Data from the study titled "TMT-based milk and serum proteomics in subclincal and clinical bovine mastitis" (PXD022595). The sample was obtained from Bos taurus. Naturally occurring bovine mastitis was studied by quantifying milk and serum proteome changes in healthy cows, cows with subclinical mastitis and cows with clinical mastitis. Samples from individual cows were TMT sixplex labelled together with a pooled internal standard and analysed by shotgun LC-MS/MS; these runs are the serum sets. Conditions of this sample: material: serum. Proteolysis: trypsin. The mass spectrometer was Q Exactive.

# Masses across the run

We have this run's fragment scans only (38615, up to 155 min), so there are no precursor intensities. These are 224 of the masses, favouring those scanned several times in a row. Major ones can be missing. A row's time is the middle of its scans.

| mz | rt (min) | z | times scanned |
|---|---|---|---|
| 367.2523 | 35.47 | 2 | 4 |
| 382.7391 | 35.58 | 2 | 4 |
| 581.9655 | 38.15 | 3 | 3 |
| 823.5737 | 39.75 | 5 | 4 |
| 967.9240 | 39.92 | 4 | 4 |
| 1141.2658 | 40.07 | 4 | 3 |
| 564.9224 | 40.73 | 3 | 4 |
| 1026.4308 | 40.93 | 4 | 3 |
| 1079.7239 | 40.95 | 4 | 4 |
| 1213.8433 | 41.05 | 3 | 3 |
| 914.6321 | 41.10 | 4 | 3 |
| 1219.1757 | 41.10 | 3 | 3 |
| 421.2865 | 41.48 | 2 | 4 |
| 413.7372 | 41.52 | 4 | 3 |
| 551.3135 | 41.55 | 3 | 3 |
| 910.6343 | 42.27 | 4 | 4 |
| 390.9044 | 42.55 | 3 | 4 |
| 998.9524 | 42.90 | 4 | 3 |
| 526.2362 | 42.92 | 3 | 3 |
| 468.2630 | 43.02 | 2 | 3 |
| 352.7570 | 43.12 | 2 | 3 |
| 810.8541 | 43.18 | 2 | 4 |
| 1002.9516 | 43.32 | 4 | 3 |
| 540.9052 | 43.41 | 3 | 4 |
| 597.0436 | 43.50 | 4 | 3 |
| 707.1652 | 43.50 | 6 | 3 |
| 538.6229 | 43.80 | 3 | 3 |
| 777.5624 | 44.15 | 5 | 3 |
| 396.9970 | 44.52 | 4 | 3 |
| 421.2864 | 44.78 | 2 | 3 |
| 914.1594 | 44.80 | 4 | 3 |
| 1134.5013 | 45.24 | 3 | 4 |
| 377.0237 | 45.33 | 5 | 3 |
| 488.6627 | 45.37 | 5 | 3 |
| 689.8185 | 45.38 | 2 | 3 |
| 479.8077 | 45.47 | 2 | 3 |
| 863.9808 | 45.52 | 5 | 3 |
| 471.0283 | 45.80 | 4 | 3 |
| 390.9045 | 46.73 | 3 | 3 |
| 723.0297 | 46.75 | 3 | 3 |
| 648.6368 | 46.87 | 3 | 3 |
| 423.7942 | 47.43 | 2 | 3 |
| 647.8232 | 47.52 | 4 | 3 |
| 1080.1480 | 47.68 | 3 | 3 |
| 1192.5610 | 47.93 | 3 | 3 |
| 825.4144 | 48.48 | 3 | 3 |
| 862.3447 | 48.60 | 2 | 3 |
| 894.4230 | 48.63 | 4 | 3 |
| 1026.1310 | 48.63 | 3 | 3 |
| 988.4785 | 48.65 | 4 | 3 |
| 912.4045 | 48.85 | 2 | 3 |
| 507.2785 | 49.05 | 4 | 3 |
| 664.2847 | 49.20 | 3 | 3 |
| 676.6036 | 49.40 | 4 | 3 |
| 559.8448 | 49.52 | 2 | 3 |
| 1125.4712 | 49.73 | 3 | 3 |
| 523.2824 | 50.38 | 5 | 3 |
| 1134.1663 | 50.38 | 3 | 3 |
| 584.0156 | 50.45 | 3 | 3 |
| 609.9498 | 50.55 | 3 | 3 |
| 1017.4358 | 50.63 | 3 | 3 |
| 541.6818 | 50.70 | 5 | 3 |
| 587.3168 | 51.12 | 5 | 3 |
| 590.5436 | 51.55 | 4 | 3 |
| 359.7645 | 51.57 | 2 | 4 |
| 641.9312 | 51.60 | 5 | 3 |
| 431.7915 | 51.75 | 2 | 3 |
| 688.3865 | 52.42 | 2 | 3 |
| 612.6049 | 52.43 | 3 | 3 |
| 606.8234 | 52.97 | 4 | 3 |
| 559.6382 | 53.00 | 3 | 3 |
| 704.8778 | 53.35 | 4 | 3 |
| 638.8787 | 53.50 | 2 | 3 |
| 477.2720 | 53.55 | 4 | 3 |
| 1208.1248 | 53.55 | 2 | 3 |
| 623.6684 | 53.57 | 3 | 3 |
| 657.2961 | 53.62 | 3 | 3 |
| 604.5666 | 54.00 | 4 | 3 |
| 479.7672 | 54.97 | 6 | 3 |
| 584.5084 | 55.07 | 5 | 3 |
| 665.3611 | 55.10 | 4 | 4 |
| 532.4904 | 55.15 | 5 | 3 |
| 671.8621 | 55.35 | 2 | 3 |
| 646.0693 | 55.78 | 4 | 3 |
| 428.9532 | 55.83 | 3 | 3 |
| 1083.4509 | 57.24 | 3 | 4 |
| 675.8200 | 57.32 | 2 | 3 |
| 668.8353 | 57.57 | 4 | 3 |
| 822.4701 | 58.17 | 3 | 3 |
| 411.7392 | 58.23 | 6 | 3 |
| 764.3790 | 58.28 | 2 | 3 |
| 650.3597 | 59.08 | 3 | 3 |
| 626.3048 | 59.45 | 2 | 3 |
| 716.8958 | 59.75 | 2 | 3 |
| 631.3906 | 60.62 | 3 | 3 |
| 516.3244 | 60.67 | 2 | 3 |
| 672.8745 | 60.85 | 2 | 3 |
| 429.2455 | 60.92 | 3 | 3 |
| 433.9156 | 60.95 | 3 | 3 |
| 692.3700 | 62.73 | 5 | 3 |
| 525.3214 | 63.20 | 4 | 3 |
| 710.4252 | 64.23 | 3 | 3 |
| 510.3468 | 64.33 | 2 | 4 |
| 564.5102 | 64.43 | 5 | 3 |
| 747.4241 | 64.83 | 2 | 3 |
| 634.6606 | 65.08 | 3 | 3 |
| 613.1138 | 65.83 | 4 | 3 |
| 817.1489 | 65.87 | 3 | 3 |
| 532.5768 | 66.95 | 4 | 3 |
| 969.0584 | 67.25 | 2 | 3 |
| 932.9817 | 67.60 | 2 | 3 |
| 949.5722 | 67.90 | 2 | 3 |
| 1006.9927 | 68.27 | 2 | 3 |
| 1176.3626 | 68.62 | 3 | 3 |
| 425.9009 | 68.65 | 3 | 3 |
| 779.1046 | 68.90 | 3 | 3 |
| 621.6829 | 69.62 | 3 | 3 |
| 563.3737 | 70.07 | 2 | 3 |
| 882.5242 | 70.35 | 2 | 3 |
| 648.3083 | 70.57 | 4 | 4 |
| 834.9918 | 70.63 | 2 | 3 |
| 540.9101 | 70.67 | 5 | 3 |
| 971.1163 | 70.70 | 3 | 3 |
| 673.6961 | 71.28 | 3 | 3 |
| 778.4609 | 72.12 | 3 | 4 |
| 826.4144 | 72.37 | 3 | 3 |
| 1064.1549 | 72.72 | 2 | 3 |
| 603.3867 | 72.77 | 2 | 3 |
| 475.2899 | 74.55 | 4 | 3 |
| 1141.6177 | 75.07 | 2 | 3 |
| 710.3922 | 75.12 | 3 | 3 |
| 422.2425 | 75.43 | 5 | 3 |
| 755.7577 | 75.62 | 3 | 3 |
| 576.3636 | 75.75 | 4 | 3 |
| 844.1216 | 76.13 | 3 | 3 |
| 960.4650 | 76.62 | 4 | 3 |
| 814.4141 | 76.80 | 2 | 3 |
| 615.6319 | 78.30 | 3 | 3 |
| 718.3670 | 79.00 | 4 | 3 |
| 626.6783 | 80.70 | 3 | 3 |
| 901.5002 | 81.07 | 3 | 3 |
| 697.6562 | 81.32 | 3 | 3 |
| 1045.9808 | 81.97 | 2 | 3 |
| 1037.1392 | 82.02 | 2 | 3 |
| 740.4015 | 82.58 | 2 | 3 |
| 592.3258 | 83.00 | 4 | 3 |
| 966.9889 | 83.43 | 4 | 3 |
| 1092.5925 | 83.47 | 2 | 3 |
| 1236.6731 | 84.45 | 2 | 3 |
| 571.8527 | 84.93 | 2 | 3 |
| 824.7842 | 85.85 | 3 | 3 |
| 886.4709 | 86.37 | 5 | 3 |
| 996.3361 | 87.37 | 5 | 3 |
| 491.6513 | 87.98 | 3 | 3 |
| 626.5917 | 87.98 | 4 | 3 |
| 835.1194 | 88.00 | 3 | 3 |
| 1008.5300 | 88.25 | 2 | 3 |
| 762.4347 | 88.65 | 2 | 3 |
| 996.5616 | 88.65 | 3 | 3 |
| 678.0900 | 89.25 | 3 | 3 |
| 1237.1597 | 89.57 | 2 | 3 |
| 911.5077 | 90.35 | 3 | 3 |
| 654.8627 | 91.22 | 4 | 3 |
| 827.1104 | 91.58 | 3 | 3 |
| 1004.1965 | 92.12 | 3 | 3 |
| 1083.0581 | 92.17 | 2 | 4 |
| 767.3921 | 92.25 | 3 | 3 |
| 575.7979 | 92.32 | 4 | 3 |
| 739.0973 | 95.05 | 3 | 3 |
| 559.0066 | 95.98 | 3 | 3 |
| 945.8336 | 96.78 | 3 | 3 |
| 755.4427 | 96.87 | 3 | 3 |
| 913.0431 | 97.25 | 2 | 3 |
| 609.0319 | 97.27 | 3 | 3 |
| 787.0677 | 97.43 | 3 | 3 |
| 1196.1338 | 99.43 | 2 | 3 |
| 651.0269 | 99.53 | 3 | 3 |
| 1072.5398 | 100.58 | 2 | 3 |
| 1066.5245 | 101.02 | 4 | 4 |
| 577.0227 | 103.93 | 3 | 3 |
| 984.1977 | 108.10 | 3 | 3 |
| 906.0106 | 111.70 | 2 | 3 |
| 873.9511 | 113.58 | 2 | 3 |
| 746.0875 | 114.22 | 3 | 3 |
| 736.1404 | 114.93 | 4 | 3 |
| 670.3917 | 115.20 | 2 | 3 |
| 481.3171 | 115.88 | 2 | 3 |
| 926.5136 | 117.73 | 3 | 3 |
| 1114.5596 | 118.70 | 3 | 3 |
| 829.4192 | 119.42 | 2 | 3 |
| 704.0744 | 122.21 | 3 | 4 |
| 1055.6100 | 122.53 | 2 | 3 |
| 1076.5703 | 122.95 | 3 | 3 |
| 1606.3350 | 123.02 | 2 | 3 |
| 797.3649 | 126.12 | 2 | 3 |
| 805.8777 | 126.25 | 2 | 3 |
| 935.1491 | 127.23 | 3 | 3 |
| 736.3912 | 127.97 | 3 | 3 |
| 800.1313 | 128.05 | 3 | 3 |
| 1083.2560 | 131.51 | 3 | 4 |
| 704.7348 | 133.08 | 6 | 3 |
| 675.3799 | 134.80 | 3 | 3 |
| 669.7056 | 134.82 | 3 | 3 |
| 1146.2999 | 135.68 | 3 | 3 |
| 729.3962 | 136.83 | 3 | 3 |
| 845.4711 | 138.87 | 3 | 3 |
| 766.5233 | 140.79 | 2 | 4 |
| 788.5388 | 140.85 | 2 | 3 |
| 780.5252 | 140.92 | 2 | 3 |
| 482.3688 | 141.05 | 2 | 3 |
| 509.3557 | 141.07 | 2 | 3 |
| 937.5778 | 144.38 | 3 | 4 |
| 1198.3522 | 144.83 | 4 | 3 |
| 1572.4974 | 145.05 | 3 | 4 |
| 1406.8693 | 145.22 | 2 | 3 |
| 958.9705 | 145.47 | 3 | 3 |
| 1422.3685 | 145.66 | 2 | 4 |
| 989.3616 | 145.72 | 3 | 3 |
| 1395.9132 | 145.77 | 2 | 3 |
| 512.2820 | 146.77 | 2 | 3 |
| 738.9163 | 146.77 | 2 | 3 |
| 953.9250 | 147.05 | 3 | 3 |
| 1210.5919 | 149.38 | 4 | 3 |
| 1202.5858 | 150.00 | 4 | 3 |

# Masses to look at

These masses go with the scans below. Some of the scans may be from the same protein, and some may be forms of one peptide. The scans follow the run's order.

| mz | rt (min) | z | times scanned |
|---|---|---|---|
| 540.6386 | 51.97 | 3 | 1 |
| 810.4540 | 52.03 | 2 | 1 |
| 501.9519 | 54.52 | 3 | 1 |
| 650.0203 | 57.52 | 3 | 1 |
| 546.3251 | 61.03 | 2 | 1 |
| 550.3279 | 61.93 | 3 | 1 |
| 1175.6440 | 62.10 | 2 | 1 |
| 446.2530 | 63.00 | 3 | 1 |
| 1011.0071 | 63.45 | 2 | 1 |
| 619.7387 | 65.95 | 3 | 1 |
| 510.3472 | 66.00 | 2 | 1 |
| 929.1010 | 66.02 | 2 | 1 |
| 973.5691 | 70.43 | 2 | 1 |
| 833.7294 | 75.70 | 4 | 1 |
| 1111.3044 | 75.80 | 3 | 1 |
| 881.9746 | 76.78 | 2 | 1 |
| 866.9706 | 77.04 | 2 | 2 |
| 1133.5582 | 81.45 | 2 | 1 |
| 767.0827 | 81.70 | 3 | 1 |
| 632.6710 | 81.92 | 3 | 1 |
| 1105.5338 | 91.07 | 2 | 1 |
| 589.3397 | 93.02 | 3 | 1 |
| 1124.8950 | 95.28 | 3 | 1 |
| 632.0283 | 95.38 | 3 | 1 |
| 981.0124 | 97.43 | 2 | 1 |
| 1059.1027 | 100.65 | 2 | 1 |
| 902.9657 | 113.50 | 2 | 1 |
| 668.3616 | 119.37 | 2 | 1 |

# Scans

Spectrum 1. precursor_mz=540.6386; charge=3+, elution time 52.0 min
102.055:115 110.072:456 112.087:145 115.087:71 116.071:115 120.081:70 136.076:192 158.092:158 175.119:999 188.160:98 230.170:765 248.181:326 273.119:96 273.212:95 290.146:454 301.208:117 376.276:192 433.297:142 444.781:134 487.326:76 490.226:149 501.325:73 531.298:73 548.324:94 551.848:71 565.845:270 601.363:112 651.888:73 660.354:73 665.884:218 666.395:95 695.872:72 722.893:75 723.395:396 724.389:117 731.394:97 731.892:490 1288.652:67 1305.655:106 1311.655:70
Peaks accounted for: 175.119 is y1 +R; 290.146 is y2 +D; 490.226 is y4 +AE; 660.354 is y9++; 301.208 is b1 +[+229.1629]-A; 531.298 is b3 +TE; 444.781 is b4++ +K[+229.1629]; 501.325 is b5++ +L; 565.845 is b6++ +E; 601.363 is b7++ +A; 665.884 is b8++ +E; 723.395 is b9++ +D; 158.092 is y1-NH3; 273.119 is y2-NH3; 273.212 is a1; 102.055 is immonium E; 112.087 is immonium R-NH3; 230.170 is intact tag
Peptide: [+229.1629]-ATEK[+229.1629]LEAEDR (confidence 99%)
From: Angiotensinogen (AGT, P01017)

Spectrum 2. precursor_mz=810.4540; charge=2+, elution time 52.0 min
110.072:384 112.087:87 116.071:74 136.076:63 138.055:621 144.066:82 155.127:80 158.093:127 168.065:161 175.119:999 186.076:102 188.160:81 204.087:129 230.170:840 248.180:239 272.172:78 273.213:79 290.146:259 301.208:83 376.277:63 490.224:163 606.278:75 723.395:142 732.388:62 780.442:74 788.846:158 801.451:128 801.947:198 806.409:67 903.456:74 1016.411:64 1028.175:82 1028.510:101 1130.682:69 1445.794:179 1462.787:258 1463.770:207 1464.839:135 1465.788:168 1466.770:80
Same neutral mass as scan 1, in a different charge state and at about the same time. Shared peaks include that scan's b1, b9++, y1, y2 and y4.
Peaks accounted for: 175.119 is y1 +R; 290.146 is y2 +D; 490.224 is y4 +AE; 301.208 is b1 +[+229.1629]-A; 1130.682 is b6; 1445.794 is b9 +AED; 723.395 is b9++; 158.093 is y1-NH3; 273.213 is a1; 801.451 is p-H2O++; 801.947 is p-NH3++; 112.087 is immonium R-NH3; 230.170 is intact tag
Peptide: [+229.1629]-ATEK[+229.1629]LEAEDR (confidence 90%)
From: Angiotensinogen (AGT, P01017)

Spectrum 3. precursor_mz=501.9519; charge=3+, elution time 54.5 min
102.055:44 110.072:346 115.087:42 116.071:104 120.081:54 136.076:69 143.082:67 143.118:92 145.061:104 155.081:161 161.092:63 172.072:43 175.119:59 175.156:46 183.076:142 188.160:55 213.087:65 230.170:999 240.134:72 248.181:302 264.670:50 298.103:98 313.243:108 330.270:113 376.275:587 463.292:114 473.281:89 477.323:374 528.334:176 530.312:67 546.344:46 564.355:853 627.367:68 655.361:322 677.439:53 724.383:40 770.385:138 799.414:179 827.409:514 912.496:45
Peaks accounted for: 376.275 is y1 +K[+229.1629]; 655.361 is b3 +[+229.1629]-VYY; 770.385 is b4 +D; 627.367 is a3; 136.076 is immonium Y; 230.170 is intact tag
Peptide: [+229.1629]-VYYDISSAK[+229.1629] (confidence 30%)
From: Rho-associated protein kinase 2 (ROCK2, Q28021), if the peptide is right

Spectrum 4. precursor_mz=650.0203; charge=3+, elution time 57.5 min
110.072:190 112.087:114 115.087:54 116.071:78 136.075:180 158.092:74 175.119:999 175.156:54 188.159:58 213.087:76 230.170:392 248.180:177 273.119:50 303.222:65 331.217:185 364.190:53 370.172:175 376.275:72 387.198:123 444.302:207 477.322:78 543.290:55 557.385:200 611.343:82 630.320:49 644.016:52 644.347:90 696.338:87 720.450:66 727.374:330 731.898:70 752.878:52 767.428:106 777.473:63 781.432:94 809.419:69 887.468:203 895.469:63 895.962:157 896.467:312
Peaks accounted for: 175.119 is y1 +R; 387.198 is y3 +PD; 543.290 is y5 +GV; 630.320 is y6 +S; 727.374 is y7 +P; 364.190 is y7++; 696.338 is y13++; 752.878 is y14++ +I; 809.419 is y15++ +I; 331.217 is b1 +[+229.1629]-T; 444.302 is b2 +I; 557.385 is b3 +I; 720.450 is b4 +Y; 777.473 is b5 +G; 611.343 is b9++; 731.898 is b12++ +PSG; 781.432 is b13++ +V; 887.468 is b15++ +PD; 158.092 is y1-NH3; 273.119 is y2-NH3; 370.172 is y3-NH3; 303.222 is a1; 644.016 is p-H2O+++; 644.347 is p-NH3+++; 213.087 is int. PD; 112.087 is immonium R-NH3; 136.075 is immonium Y; 230.170 is intact tag
Peptide: [+229.1629]-TIIYGNSSRPSGVPDR (confidence 45%) / [+229.1629]-TIIYSGNSRPSGVPDR (confidence 40%)

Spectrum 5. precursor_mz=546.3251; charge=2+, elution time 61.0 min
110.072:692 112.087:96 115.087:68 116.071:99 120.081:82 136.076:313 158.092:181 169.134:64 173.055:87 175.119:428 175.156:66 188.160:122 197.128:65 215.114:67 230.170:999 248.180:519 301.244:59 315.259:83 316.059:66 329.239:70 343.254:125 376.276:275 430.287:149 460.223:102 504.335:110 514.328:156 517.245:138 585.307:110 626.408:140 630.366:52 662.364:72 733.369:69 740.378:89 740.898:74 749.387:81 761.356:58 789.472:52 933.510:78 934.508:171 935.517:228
Peaks accounted for: 175.119 is y1 +R; 662.364 is y6; 343.254 is b1 +[+229.1629]-L; 430.287 is b2 +S; 626.408 is b4 +PV; 789.472 is b5 +Y; 158.092 is y1-NH3; 215.114 is y2-NH3; 315.259 is a1; 112.087 is immonium R-NH3; 136.076 is immonium Y; 230.170 is intact tag
Peptide: [+229.1629]-LSPVYAGR (confidence 99%)
From: von Willebrand factor (VWF, P80012)

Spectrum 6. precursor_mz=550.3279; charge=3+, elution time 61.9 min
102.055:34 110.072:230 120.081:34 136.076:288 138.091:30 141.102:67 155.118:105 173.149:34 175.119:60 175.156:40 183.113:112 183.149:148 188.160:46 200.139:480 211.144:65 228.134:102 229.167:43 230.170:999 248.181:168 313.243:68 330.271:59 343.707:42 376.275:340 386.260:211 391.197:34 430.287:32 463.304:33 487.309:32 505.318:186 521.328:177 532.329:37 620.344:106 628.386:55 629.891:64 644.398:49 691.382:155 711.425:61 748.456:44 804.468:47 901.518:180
Peaks accounted for: 376.275 is y1 +K[+229.1629]; 505.318 is y2 +E; 620.344 is y3 +D; 691.382 is y4 +A; 804.468 is y5 +L; 901.518 is y6 +P; 629.891 is y7++ +K[+229.1629]; 711.425 is y8++ +Y; 228.134 is b2 +NL; 391.197 is b3 +Y; 748.456 is b4 +K[+229.1629]; 487.309 is y2-H2O; 200.139 is a2; 183.149 is int. PL-CO; 211.144 is int. PL; 521.328 is int. YK[+229.1629]; 102.055 is immonium E; 136.076 is immonium Y; 230.170 is intact tag
Peptide: NLYK[+229.1629]PLADEK[+229.1629] (confidence 99%)
From: CD5 molecule like (CD5L, A6QNW7)

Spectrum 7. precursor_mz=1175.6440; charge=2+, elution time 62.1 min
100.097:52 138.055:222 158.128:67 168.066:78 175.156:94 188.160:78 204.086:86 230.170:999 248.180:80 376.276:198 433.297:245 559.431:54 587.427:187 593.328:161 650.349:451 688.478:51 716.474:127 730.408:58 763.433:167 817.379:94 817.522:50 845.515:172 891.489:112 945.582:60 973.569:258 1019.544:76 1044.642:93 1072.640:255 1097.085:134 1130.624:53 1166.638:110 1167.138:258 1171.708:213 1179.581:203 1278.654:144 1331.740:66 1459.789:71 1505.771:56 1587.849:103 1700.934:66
Peaks accounted for: 376.276 is y1 +K[+229.1629]; 433.297 is y2 +G; 593.328 is y3 +C[+57.0215]; 650.349 is y4 +G; 763.433 is y5 +L; 891.489 is y6 +Q; 1019.544 is y7 +Q; 1179.581 is y8 +C[+57.0215]; 1278.654 is y9 +V; 1505.771 is y11 +QV; 587.427 is b1 +[+229.1629]-K[+229.1629]; 716.474 is b2 +E; 845.515 is b3 +E; 973.569 is b4 +Q; 1072.640 is b5 +V; 1171.708 is b6 +V; 1331.740 is b7 +C[+57.0215]; 1459.789 is b8 +Q; 730.408 is b8++; 1587.849 is b9 +Q; 1700.934 is b10 +L; 559.431 is a1; 688.478 is a2; 817.522 is a3; 945.582 is a4; 1044.642 is a5; 1166.638 is p-H2O++; 1167.138 is p-NH3++; 230.170 is intact tag
Peptide: [+229.1629]-K[+229.1629]EEQVVC[+57.0215]QQLGC[+57.0215]GK[+229.1629] (confidence 99%)
From: CD5 molecule like (CD5L, A6QNW7)

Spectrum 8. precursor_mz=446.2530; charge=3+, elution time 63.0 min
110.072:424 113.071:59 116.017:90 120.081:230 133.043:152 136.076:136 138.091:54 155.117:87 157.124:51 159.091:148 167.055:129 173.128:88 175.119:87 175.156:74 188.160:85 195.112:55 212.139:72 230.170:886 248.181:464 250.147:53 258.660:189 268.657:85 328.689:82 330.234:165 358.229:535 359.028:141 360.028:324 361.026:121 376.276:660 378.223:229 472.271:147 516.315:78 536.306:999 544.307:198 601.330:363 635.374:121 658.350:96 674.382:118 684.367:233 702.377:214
Peaks accounted for: 376.276 is y1 +K[+229.1629]; 536.306 is y2 +C[+57.0215]; 268.657 is y2++; 635.374 is y3 +V; 358.229 is b1 +[+229.1629]-Q; 544.307 is b2 +W; 601.330 is b3 +G; 702.377 is b4 +T; 684.367 is b4-H2O; 330.234 is a1; 516.315 is a2; 674.382 is a4; 133.043 is immonium C(cam); 159.091 is immonium W; 230.170 is intact tag
Peptide: [+229.1629]-QWGTVC[+57.0215]K[+229.1629] (confidence 99%)
From: CD5 molecule like (CD5L, A6QNW7)

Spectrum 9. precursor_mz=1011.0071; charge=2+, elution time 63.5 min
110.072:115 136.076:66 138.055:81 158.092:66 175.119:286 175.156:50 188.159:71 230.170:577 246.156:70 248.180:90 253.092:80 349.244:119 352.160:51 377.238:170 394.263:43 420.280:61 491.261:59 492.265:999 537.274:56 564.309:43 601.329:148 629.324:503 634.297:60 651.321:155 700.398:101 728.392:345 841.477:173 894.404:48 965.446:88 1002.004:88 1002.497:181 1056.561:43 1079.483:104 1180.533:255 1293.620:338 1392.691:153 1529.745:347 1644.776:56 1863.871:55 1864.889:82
Peaks accounted for: 175.119 is y1 +R; 246.156 is y2 +A; 537.274 is y4 +YQ; 651.321 is y5 +N; 894.404 is y7 +NE; 965.446 is y8 +A; 1079.483 is y9 +N; 1180.533 is y10 +T; 1293.620 is y11 +I; 1392.691 is y12 +V; 1529.745 is y13 +H; 1644.776 is y14 +D; 377.238 is b1 +[+229.1629]-F; 492.265 is b2 +D; 629.324 is b3 +H; 728.392 is b4 +V; 841.477 is b5 +I; 1056.561 is b7 +TN; 564.309 is b8++ +A; 158.092 is y1-NH3; 634.297 is y5-NH3; 349.244 is a1; 601.329 is a3; 700.398 is a4; 1002.004 is p-H2O++; 1002.497 is p-NH3++; 253.092 is int. DH; 352.160 is int. DHV; 110.072 is immonium H; 136.076 is immonium Y; 230.170 is intact tag
Peptide: [+229.1629]-FDHVITNANENYQAR (confidence 99%)
From: Complement C1q subcomponent subunit B (C1QB, Q2KIV9)

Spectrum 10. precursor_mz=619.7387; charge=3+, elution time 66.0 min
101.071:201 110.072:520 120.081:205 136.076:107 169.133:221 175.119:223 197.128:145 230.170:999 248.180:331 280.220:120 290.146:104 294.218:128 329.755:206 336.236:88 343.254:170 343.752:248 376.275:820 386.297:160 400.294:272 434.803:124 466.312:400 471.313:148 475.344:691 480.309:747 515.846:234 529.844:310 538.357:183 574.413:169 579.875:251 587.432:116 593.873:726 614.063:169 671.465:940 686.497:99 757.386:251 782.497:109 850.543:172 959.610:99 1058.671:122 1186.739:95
Peaks accounted for: 376.275 is y1 +K[+229.1629]; 475.344 is y2 +V; 574.413 is y3 +V; 671.465 is y4 +P; 336.236 is y4++; 587.432 is b1 +[+229.1629]-K[+229.1629]; 294.218 is b1++; 686.497 is b2 +V; 343.752 is b2++; 400.294 is b3++ +I; 959.610 is b4 +C[+57.0215]; 480.309 is b4++; 1058.671 is b5 +V; 529.844 is b5++; 1186.739 is b6 +Q; 593.873 is b6++; 782.497 is y5-NH3; 614.063 is p-NH3+++; 169.133 is int. PV-CO; 197.128 is int. PV; 101.071 is immonium Q; 230.170 is intact tag
Peptide: [+229.1629]-K[+229.1629]VIC[+57.0215]VQPVVK[+229.1629] (confidence 99%)
From: C4b-binding protein alpha chain (C4BPA, Q28065)

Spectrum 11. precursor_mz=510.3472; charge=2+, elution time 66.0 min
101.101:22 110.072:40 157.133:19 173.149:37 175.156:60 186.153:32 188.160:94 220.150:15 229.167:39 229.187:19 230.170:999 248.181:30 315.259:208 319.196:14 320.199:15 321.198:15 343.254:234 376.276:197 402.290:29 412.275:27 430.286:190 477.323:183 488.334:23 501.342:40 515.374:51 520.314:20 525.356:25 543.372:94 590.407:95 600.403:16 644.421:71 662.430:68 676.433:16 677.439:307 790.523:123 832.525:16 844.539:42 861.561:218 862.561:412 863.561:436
Peaks accounted for: nothing assigned
Peptide: unassigned

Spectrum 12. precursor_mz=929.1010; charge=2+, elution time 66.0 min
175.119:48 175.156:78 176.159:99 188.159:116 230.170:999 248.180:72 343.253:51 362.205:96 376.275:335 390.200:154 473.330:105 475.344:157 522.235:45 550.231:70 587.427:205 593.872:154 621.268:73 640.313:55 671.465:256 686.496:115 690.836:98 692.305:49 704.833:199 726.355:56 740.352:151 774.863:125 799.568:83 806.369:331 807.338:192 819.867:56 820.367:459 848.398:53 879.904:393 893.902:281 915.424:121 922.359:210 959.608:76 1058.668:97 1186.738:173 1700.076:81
The same neutral mass as scan 10, at another charge and at about the same time. Shared peaks include that scan's b1, b2, b4, b6, b6++, y1, y2 and y4.
Peaks accounted for: 376.275 is y1 +K[+229.1629]; 475.344 is y2 +V; 671.465 is y4 +PV; 587.427 is b1 +[+229.1629]-K[+229.1629]; 686.496 is b2 +V; 959.608 is b4 +IC[+57.0215]; 1186.738 is b6 +VQ; 593.872 is b6++; 230.170 is intact tag
Peptide: [+229.1629]-K[+229.1629]VIC[+57.0215]VQPVVK[+229.1629] (confidence 99%)
From: C4b-binding protein alpha chain (C4BPA, Q28065)

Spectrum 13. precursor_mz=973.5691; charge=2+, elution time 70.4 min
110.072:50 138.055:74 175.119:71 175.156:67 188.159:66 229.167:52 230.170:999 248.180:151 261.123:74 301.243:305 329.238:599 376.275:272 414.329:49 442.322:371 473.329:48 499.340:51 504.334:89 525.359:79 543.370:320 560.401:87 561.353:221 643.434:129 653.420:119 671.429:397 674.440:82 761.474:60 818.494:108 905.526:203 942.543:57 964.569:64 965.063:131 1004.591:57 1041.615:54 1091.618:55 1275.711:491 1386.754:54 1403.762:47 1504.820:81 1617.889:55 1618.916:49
Peaks accounted for: 376.275 is y1 +K[+229.1629]; 504.334 is y2 +Q; 561.353 is y3 +G; 674.440 is y4 +L; 761.474 is y5 +S; 818.494 is y6 +G; 905.526 is y7 +S; 1004.591 is y8 +V; 1091.618 is y9 +S; 1275.711 is y11 +PS; 1403.762 is y12 +Q; 1504.820 is y13 +T; 1617.889 is y14 +L; 329.238 is b1 +[+229.1629]-V; 442.322 is b2 +L; 543.370 is b3 +T; 671.429 is b4 +Q; 942.543 is b7 +PSS; 1041.615 is b8 +V; 1386.754 is y12-NH3; 525.359 is b3-H2O; 653.420 is b4-H2O; 301.243 is a1; 414.329 is a2; 643.434 is a4; 964.569 is p-H2O++; 965.063 is p-NH3++; 230.170 is intact tag
Peptide: [+229.1629]-VLTQPSSVSGSLGQK[+229.1629] (confidence 99%)
From: a variant or close relative of Ig lamda chain variable region (A0A6B9SBQ0)

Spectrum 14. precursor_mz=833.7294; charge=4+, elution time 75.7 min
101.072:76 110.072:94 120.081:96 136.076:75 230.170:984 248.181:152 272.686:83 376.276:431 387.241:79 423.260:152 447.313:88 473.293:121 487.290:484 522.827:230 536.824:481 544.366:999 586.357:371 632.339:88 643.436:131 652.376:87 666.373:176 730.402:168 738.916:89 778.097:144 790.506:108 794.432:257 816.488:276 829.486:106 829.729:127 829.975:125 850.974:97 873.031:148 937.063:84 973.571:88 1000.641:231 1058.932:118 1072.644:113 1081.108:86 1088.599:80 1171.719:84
Compared with scan 7, the neutral mass is about 981.62 Da heavier. Shared peaks include scan 7's b4, b5, b6, b8++ and y1.
Peaks accounted for: 376.276 is y1 +K[+229.1629]; 447.313 is y2 +A; 544.366 is y3 +P; 272.686 is y3++; 643.436 is y4 +V; 790.506 is y5 +F; 1000.641 is y7 +PI; 816.488 is y11++; 873.031 is y12++ +L; 937.063 is y13++ +Q; 1081.108 is y15++ +C[+57.0215]Q; 423.260 is b3++ +[+229.1629]-K[+229.1629]EE; 973.571 is b4 +Q; 487.290 is b4++; 1072.644 is b5 +V; 536.824 is b5++; 1171.719 is b6 +V; 586.357 is b6++; 666.373 is b7++ +C[+57.0215]; 730.402 is b8++ +Q; 794.432 is b9++ +Q; 850.974 is b10++ +L; 778.097 is b14+++; 387.241 is y5-NH3++; 632.339 is int. GC[+57.0215]GK[+229.1629]; 101.072 is immonium Q; 120.081 is immonium F; 230.170 is intact tag
Peptide: [+229.1629]-K[+229.1629]EEQVVC[+57.0215]QQLGC[+57.0215]GK[+229.1629]PIFVPAK[+229.1629] (confidence 99%)
From: CD5 molecule like (CD5L, A6QNW7)

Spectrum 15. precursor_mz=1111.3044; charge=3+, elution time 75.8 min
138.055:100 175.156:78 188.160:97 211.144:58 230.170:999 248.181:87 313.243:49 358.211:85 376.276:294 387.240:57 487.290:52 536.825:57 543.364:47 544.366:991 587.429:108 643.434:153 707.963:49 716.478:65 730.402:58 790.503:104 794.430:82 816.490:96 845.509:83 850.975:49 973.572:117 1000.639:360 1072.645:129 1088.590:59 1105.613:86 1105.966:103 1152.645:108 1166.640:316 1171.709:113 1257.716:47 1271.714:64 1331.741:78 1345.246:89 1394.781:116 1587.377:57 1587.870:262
Same neutral mass as scan 14, in a different charge state and at about the same time. Shared peaks include that scan's b9++, b10++, y1, y3, y4, y5, y7 and y11++.
Peaks accounted for: 376.276 is y1 +K[+229.1629]; 544.366 is y3 +PA; 643.434 is y4 +V; 790.503 is y5 +F; 1000.639 is y7 +PI; 707.963 is y9++ +GK[+229.1629]; 816.490 is y11++ +GC[+57.0215]; 587.429 is b1 +[+229.1629]-K[+229.1629]; 716.478 is b2 +E; 845.509 is b3 +E; 973.572 is b4 +Q; 487.290 is b4++; 1072.645 is b5 +V; 536.825 is b5++; 1171.709 is b6 +V; 1331.741 is b7 +C[+57.0215]; 730.402 is b8++ +Q; 1587.870 is b9 +Q; 794.430 is b9++; 850.975 is b10++ +L; 1166.640 is b14++; 1271.714 is b16++ +PI; 1345.246 is b17++ +F; 1394.781 is b18++ +V; 387.240 is y5-NH3++; 211.144 is int. PI; 358.211 is int. PIF; 230.170 is intact tag
Peptide: [+229.1629]-K[+229.1629]EEQVVC[+57.0215]QQLGC[+57.0215]GK[+229.1629]PIFVPAK[+229.1629] (confidence 99%)
From: CD5 molecule like (CD5L, A6QNW7)

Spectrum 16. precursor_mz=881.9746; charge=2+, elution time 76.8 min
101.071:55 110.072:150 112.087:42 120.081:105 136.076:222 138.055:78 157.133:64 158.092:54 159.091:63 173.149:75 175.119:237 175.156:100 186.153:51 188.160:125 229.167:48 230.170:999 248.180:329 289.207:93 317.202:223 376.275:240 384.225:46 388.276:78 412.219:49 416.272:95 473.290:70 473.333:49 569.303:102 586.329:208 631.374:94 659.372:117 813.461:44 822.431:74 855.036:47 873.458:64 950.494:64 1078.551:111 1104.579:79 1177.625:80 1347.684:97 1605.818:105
Peaks accounted for: 175.119 is y1 +R; 586.329 is y6; 813.461 is y8 +QV; 1104.579 is y10 +YQ; 1347.684 is y12 +GW; 317.202 is b1 +[+229.1629]-S; 416.272 is b2 +V; 473.290 is b3 +G; 659.372 is b4 +W; 822.431 is b5 +Y; 950.494 is b6 +Q; 1078.551 is b7 +Q; 1177.625 is b8 +V; 158.092 is y1-NH3; 569.303 is y6-NH3; 289.207 is a1; 388.276 is a2; 631.374 is a4; 873.458 is p-NH3++; 412.219 is int. PGSGL; 101.071 is immonium Q; 112.087 is immonium R-NH3; 136.076 is immonium Y; 159.091 is immonium W; 230.170 is intact tag
Peptide: [+229.1629]-SVGWYQQVPGSGLR (confidence 99%)
From: Ig lamda chain variable region (A0A6B9SEF7)

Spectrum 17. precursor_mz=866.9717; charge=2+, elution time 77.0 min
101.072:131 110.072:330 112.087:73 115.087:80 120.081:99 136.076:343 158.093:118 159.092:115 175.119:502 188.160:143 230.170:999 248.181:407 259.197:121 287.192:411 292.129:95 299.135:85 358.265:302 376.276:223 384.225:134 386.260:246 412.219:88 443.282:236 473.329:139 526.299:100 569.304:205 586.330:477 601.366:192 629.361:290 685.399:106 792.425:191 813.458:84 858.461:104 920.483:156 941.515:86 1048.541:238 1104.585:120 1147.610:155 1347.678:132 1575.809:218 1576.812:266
Peaks accounted for: 175.119 is y1 +R; 586.330 is y6; 685.399 is y7 +V; 813.458 is y8 +Q; 941.515 is y9 +Q; 1104.585 is y10 +Y; 1347.678 is y12 +GW; 287.192 is b1 +[+229.1629]-G; 386.260 is b2 +V; 443.282 is b3 +G; 629.361 is b4 +W; 792.425 is b5 +Y; 920.483 is b6 +Q; 1048.541 is b7 +Q; 1147.610 is b8 +V; 158.093 is y1-NH3; 569.304 is y6-NH3; 259.197 is a1; 358.265 is a2; 601.366 is a4; 858.461 is p-NH3++; 292.129 is int. YQ; 299.135 is int. PGSG; 412.219 is int. PGSGL; 101.072 is immonium Q; 112.087 is immonium R-NH3; 136.076 is immonium Y; 159.092 is immonium W; 230.170 is intact tag
Peptide: [+229.1629]-GVGWYQQVPGSGLR (confidence 99%)
From: Ig-like domain-containing protein (A0A3Q1MIN7)

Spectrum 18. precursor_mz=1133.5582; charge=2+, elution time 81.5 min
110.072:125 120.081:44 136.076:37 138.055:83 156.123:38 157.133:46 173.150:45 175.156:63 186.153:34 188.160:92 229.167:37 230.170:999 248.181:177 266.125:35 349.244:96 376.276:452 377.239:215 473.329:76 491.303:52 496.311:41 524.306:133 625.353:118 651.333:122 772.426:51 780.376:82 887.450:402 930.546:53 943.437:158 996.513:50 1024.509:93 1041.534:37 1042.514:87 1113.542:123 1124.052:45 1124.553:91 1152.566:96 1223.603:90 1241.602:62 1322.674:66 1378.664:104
Peaks accounted for: 376.276 is y1 +K[+229.1629]; 491.303 is y2 +D; 651.333 is y3 +C[+57.0215]; 780.376 is y4 +E; 943.437 is y5 +Y; 1042.514 is y6 +V; 1113.542 is y7 +A; 1241.602 is y8 +Q; 1378.664 is y9 +H; 377.239 is b1 +[+229.1629]-F; 524.306 is b2 +F; 625.353 is b3 +T; 772.426 is b4 +F; 887.450 is b5 +D; 1024.509 is b6 +H; 1152.566 is b7 +Q; 1223.603 is b8 +A; 1322.674 is b9 +V; 349.244 is a1; 496.311 is a2; 996.513 is a6; 1124.052 is p-H2O++; 266.125 is int. HQ; 110.072 is immonium H; 120.081 is immonium F; 136.076 is immonium Y; 230.170 is intact tag; 1124.553 is p-H2O++ 13C
Peptide: [+229.1629]-FFTFDHQAVYEC[+57.0215]DK[+229.1629] as its M+1 isotope (confidence 99%)
From: C4b-binding protein alpha chain (C4BPA, Q28065)

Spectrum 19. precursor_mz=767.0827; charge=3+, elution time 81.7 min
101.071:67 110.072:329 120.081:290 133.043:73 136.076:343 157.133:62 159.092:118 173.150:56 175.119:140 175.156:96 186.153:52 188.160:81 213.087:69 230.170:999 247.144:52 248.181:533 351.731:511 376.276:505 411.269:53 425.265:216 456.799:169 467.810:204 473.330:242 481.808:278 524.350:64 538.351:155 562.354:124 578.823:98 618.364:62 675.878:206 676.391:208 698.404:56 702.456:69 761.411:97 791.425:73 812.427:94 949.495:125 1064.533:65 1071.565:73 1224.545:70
Peaks accounted for: 376.276 is y1 +K[+229.1629]; 562.354 is y2 +W; 676.391 is y3 +N; 791.425 is y4 +D; 949.495 is y6 +GT; 1224.545 is y8 +C[+57.0215]D; 702.456 is b2 +[+229.1629]-K[+229.1629]N[+0.9840]; 351.731 is b2++; 425.265 is b3++ +F; 481.808 is b4++ +L; 538.351 is b5++ +I; 618.364 is b6++ +C[+57.0215]; 675.878 is b7++ +D; 812.427 is b10++ +GTD; 761.411 is p-NH3+++; 120.081 is immonium F; 133.043 is immonium C(cam); 159.092 is immonium W; 230.170 is intact tag
Peptide: [+229.1629]-K[+229.1629]N[+0.9840]FLIC[+57.0215]DGTDNWK[+229.1629] (confidence 99%)
From: C4b-binding protein alpha chain (C4BPA, Q28065)

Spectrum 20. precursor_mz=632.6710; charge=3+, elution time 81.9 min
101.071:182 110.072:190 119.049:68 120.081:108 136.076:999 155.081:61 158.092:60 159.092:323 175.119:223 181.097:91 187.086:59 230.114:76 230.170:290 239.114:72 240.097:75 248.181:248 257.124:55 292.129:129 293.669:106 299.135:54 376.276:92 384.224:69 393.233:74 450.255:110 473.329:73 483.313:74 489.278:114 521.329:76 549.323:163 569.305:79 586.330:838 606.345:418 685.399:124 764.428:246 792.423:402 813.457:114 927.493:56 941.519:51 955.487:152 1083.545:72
Compared with scan 17, the neutral mass is about 163.06 Da heavier. Recurring here: that scan's y1, y6, y7, y8 and y9. Shifted by that mass: scan 17's b1 to 450.255 (b2 here), b2 to 549.323 (b3 here), b3 to 606.345 (b4 here), b4 to 792.423 (b5 here), b5 to 955.487 (b6 here).
Peaks accounted for: 175.119 is y1 +R; 489.278 is y5; 586.330 is y6 +P; 293.669 is y6++; 685.399 is y7 +V; 813.457 is y8 +Q; 941.519 is y9 +Q; 393.233 is b1 +[+229.1629]-Y; 450.255 is b2 +G; 549.323 is b3 +V; 606.345 is b4 +G; 792.423 is b5 +W; 955.487 is b6 +Y; 1083.545 is b7 +Q; 158.092 is y1-NH3; 569.305 is y6-NH3; 521.329 is a3; 764.428 is a5; 927.493 is a6; 155.081 is int. PG; 257.124 is int. QQ; 292.129 is int. YQ; 299.135 is int. PGSG; 101.071 is immonium Q; 136.076 is immonium Y; 159.092 is immonium W; 230.170 is intact tag
Peptide: [+229.1629]-YGVGWYQQVPGSGLR (confidence 99%)
From: Ig-like domain-containing protein (A0A3Q1MIN7)

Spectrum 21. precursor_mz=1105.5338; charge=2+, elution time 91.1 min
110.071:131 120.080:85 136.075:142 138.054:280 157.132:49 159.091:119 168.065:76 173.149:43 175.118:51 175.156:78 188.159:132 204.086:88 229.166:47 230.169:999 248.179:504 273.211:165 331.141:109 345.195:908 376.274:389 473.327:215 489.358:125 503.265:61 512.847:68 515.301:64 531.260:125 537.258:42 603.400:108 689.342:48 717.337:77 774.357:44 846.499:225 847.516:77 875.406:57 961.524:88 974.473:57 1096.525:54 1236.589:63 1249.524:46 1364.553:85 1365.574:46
Peaks accounted for: 376.274 is y1 +K[+229.1629]; 489.358 is y2 +L; 603.400 is y3 +N; 846.499 is y5 +GW; 961.524 is y6 +D; 1236.589 is y8 +C[+57.0215]D; 345.195 is b1 +[+229.1629]-N[+0.9840]; 531.260 is b3 +GE; 717.337 is b4 +W; 774.357 is b5 +G; 875.406 is b6 +T; 974.473 is b7 +V; 1249.524 is b9 +C[+57.0215]D; 1364.553 is b10 +D; 503.265 is a3; 689.342 is a4; 1096.525 is p-H2O++; 159.091 is immonium W; 230.169 is intact tag
Peptide: [+229.1629]-N[+0.9840]GEWGTVC[+57.0215]DDGWNLK[+229.1629] (confidence 99%)
From: CD5 molecule like (CD5L, A6QNW7)

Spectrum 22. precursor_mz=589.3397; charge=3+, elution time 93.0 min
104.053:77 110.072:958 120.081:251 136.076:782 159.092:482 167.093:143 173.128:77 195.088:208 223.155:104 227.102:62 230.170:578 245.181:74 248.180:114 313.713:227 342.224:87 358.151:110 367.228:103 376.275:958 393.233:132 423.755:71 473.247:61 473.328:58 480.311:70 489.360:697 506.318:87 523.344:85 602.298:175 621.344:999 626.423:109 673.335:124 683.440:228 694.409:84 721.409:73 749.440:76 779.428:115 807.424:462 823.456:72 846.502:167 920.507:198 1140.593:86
Peaks accounted for: 376.275 is y1 +K[+229.1629]; 489.360 is y2 +I; 245.181 is y2++; 626.423 is y3 +H; 313.713 is y3++; 683.440 is y4 +G; 342.224 is y4++; 846.502 is y5 +Y; 423.755 is y5++; 393.233 is b1 +[+229.1629]-Y; 506.318 is b2 +L; 621.344 is b3 +D; 807.424 is b4 +W; 920.507 is b5 +I; 1140.593 is b7 +YG; 779.428 is a4; 167.093 is int. GH-CO; 195.088 is int. GH; 358.151 is int. YGH; 110.072 is immonium H; 136.076 is immonium Y; 159.092 is immonium W; 230.170 is intact tag
Peptide: [+229.1629]-YLDWIYGHIK[+229.1629] (confidence 99%)
From: Vitamin K-dependent protein C (PROC, P00745)

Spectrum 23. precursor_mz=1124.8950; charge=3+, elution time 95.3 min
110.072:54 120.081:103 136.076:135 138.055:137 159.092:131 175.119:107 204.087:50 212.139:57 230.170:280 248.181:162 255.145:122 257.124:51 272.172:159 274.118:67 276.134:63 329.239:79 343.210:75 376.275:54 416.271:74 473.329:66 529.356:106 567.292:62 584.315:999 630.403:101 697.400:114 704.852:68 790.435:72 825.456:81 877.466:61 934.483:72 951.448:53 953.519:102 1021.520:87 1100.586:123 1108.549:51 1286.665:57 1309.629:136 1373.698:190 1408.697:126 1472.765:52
Peaks accounted for: 175.119 is y1 +R; 272.172 is y2 +P; 343.210 is y3 +A; 584.315 is y6 +PGS; 697.400 is y7 +I; 825.456 is y8 +Q; 953.519 is y9 +Q; 1100.586 is y10 +F; 1286.665 is y11 +W; 1373.698 is y12 +S; 1472.765 is y13 +V; 329.239 is b1 +[+229.1629]-V; 416.271 is b2 +S; 529.356 is b3 +I; 630.403 is b4 +T; 790.435 is b5 +C[+57.0215]; 877.466 is b6 +S; 934.483 is b7 +G; 1021.520 is b8 +S; 1108.549 is b9 +S; 1309.629 is b11 +SN; 1408.697 is b12 +V; 255.145 is y2-NH3; 567.292 is y6-NH3; 257.124 is int. QQ; 274.118 is int. SW; 276.134 is int. FQ; 120.081 is immonium F; 136.076 is immonium Y; 159.092 is immonium W; 230.170 is intact tag
Peptide: [+229.1629]-VSITC[+57.0215]SGSSSNVGTGNYVSWFQQIPGSAPR (confidence 90%)
From: Ig lamda chain variable region (A0A6B9SBQ0)

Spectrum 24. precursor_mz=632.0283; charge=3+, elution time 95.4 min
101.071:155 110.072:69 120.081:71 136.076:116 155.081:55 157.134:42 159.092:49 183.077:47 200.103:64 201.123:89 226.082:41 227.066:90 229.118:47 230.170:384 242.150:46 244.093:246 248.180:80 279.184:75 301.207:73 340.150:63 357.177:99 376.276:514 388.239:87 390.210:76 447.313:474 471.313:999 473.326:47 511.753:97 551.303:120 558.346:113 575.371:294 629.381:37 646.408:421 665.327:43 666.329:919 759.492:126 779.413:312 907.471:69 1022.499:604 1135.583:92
Peaks accounted for: 376.276 is y1 +K[+229.1629]; 447.313 is y2 +A; 575.371 is y3 +Q; 646.408 is y4 +A; 759.492 is y5 +L; 301.207 is b1 +[+229.1629]-A; 388.239 is b2 +S; 551.303 is b3 +Y; 666.329 is b4 +D; 779.413 is b5 +L; 907.471 is b6 +Q; 1022.499 is b7 +D; 1135.583 is b8 +L; 629.381 is y4-NH3; 200.103 is int. AQ; 201.123 is int. DL-CO; 229.118 is int. DL; 242.150 is int. LQ; 244.093 is int. QD; 357.177 is int. DLQ; 101.071 is immonium Q; 136.076 is immonium Y; 230.170 is intact tag
Peptide: [+229.1629]-ASYDLQDLLAQAK[+229.1629] (confidence 99%)
From: Angiotensinogen (AGT, P01017)

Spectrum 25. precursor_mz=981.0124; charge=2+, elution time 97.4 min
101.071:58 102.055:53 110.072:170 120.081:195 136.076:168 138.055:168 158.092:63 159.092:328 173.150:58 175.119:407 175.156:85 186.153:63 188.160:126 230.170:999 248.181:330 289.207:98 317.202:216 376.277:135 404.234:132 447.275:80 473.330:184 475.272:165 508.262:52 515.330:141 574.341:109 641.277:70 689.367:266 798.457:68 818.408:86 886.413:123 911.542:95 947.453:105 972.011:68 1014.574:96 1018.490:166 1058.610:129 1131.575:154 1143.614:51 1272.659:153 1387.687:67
Peaks accounted for: 175.119 is y1 +R; 515.330 is y4 +QLV; 1014.574 is y8; 1143.614 is y9 +E; 1272.659 is y10 +E; 1387.687 is y11 +D; 317.202 is b1 +[+229.1629]-S; 404.234 is b2 +S; 475.272 is b3 +A; 574.341 is b4 +V; 689.367 is b5 +D; 818.408 is b6 +E; 947.453 is b7 +E; 1018.490 is b8 +A; 1131.575 is b9 +L; 158.092 is y1-NH3; 289.207 is a1; 447.275 is a3; 972.011 is p-H2O++; 101.071 is immonium Q; 102.055 is immonium E; 159.092 is immonium W; 230.170 is intact tag
Peptide: [+229.1629]-SSAVDEEALWEQLVR (confidence 99%)
From: Angiotensinogen (AGT, P01017)

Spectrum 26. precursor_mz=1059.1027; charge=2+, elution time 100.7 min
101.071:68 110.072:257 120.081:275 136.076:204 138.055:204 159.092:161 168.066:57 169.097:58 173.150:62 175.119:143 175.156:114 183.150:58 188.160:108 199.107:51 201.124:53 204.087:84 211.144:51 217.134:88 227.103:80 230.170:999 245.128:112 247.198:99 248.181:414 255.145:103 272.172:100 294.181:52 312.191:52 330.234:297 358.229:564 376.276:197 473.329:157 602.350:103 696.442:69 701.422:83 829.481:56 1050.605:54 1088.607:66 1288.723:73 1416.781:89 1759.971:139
Peaks accounted for: 175.119 is y1 +R; 272.172 is y2 +P; 696.442 is y6; 1088.607 is y10; 1288.723 is y12 +SL; 1416.781 is y13 +Q; 1759.971 is y16 +PFV; 358.229 is b1 +[+229.1629]-Q; 602.350 is b3 +PF; 701.422 is b4 +V; 829.481 is b5 +Q; 255.145 is y2-NH3; 330.234 is a1; 294.181 is int. PIT-H2O; 312.191 is int. PIT; 101.071 is immonium Q; 120.081 is immonium F; 230.170 is intact tag
Peptide: [+229.1629]-QPFVQSLSSFAPITLPR (confidence 99%)
From: Angiotensinogen (AGT, P01017)

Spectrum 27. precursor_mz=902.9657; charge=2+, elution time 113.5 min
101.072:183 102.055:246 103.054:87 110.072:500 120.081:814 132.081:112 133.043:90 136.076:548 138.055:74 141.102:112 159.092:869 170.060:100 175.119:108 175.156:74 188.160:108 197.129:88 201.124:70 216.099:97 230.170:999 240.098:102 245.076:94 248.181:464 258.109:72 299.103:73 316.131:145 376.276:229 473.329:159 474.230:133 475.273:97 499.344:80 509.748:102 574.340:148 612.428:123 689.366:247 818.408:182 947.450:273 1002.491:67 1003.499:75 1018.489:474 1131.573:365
Compared with scan 25, this peptide measures about 156.09 Da lighter. Recurring here: scan 25's b3, b4, b5, b6, b7, b8 and b9.
Peaks accounted for: 475.273 is b3 +[+229.1629]-SSA; 574.340 is b4 +V; 689.366 is b5 +D; 818.408 is b6 +E; 947.450 is b7 +E; 1018.489 is b8 +A; 1131.573 is b9 +L; 101.072 is immonium Q; 102.055 is immonium E; 159.092 is immonium W; 230.170 is intact tag
Peptide: [+229.1629]-SSAVDEEALWEQLV (confidence 99%)
From: Angiotensinogen (AGT, P01017)

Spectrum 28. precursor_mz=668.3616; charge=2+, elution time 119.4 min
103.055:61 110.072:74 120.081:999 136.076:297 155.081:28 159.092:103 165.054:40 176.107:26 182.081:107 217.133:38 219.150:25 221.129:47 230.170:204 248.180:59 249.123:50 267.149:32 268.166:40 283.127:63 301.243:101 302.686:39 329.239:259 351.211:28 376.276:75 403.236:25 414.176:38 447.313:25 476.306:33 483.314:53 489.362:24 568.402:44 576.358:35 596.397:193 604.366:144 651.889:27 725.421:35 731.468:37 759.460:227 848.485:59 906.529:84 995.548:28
Peaks accounted for: 182.081 is y1 +Y; 283.127 is y2 +T; 329.239 is b1 +[+229.1629]-V; 483.314 is b3 +PG; 596.397 is b4 +L; 759.460 is b5 +Y; 906.529 is b6 +F; 301.243 is a1; 568.402 is a4; 731.468 is a5; 155.081 is int. PG; 221.129 is int. FT-CO; 249.123 is int. FT; 268.166 is int. PGL; 120.081 is immonium F; 136.076 is immonium Y; 230.170 is intact tag
Peptide: [+229.1629]-VPGLYFFTY (confidence 99%)
From: Complement C1q subcomponent subunit B (C1QB, Q2KIV9)

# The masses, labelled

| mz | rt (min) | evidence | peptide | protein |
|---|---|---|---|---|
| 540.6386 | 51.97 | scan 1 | [+229.1629]-ATEK[+229.1629]LEAEDR | AGT |
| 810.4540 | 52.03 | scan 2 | [+229.1629]-ATEK[+229.1629]LEAEDR | AGT |
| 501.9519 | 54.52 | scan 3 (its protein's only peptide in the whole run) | [+229.1629]-VYYDISSAK[+229.1629] (only a guess) | ROCK2, if the peptide is right (rests on one peptide) |
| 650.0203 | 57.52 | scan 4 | [+229.1629]-TIIYGNSSRPSGVPDR (only a guess) | - |
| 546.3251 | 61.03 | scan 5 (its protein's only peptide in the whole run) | [+229.1629]-LSPVYAGR | VWF (rests on one peptide) |
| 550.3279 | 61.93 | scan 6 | NLYK[+229.1629]PLADEK[+229.1629] | CD5L |
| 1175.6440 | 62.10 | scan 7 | [+229.1629]-K[+229.1629]EEQVVC[+57.0215]QQLGC[+57.0215]GK[+229.1629] | CD5L |
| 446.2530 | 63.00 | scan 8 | [+229.1629]-QWGTVC[+57.0215]K[+229.1629] | CD5L |
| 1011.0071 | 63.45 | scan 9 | [+229.1629]-FDHVITNANENYQAR | C1QB |
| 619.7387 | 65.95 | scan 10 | [+229.1629]-K[+229.1629]VIC[+57.0215]VQPVVK[+229.1629] | C4BPA |
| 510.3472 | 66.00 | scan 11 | unknown | - |
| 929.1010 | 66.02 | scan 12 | [+229.1629]-K[+229.1629]VIC[+57.0215]VQPVVK[+229.1629] | C4BPA |
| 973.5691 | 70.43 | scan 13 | [+229.1629]-VLTQPSSVSGSLGQK[+229.1629] | a variant or close relative of Ig lamda chain variable region (A0A6B9SBQ0) |
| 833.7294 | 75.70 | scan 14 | [+229.1629]-K[+229.1629]EEQVVC[+57.0215]QQLGC[+57.0215]GK[+229.1629]PIFVPAK[+229.1629] | CD5L |
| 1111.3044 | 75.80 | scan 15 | [+229.1629]-K[+229.1629]EEQVVC[+57.0215]QQLGC[+57.0215]GK[+229.1629]PIFVPAK[+229.1629] | CD5L |
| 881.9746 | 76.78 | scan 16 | [+229.1629]-SVGWYQQVPGSGLR | Ig lamda chain variable region (A0A6B9SEF7) |
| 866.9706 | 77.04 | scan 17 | [+229.1629]-GVGWYQQVPGSGLR | Ig-like domain-containing protein (A0A3Q1MIN7) |
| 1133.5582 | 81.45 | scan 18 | [+229.1629]-FFTFDHQAVYEC[+57.0215]DK[+229.1629] as its M+1 isotope | C4BPA |
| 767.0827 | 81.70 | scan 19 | [+229.1629]-K[+229.1629]N[+0.9840]FLIC[+57.0215]DGTDNWK[+229.1629] | C4BPA |
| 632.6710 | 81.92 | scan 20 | [+229.1629]-YGVGWYQQVPGSGLR | Ig-like domain-containing protein (A0A3Q1MIN7) |
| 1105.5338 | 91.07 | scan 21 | [+229.1629]-N[+0.9840]GEWGTVC[+57.0215]DDGWNLK[+229.1629] | CD5L |
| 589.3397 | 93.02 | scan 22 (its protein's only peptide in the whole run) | [+229.1629]-YLDWIYGHIK[+229.1629] | PROC (rests on one peptide) |
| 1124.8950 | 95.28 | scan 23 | [+229.1629]-VSITC[+57.0215]SGSSSNVGTGNYVSWFQQIPGSAPR | Ig lamda chain variable region (A0A6B9SBQ0) |
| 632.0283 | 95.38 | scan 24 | [+229.1629]-ASYDLQDLLAQAK[+229.1629] | AGT |
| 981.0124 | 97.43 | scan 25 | [+229.1629]-SSAVDEEALWEQLVR | AGT |
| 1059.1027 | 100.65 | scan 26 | [+229.1629]-QPFVQSLSSFAPITLPR | AGT |
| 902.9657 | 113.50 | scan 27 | [+229.1629]-SSAVDEEALWEQLV | AGT |
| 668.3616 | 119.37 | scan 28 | [+229.1629]-VPGLYFFTY | C1QB |

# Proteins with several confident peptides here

- Scans 1, 2, 24, 25, 26 and 27: 5 peptides of Angiotensinogen (AGT, P01017). These scans cover residues 67-91, 211-227 and 379-391 of its 476 residues.
- Scans 6, 7, 8, 14, 15 and 21: 5 peptides of CD5 molecule like (CD5L, A6QNW7). These scans cover residues 42-56, 77-86, 257-263 and 375-395 of its 451 residues.
- Scans 9 and 28: 2 peptides of Complement C1q subcomponent subunit B (C1QB, Q2KIV9). These scans cover residues 136-150 and 158-166 of its 247 residues.
- Scans 10, 12, 18 and 19: 3 peptides of C4b-binding protein alpha chain (C4BPA, Q28065). These scans cover residues 90-102, 236-245 and 446-459 of its 610 residues.
- Scans 13 and 23: 2 peptides of Ig lamda chain variable region (A0A6B9SBQ0) or of its close relatives.
- Scans 17 and 20: 2 peptides of Ig-like domain-containing protein (A0A3Q1MIN7). These scans cover residues 54-68 of its 122 residues.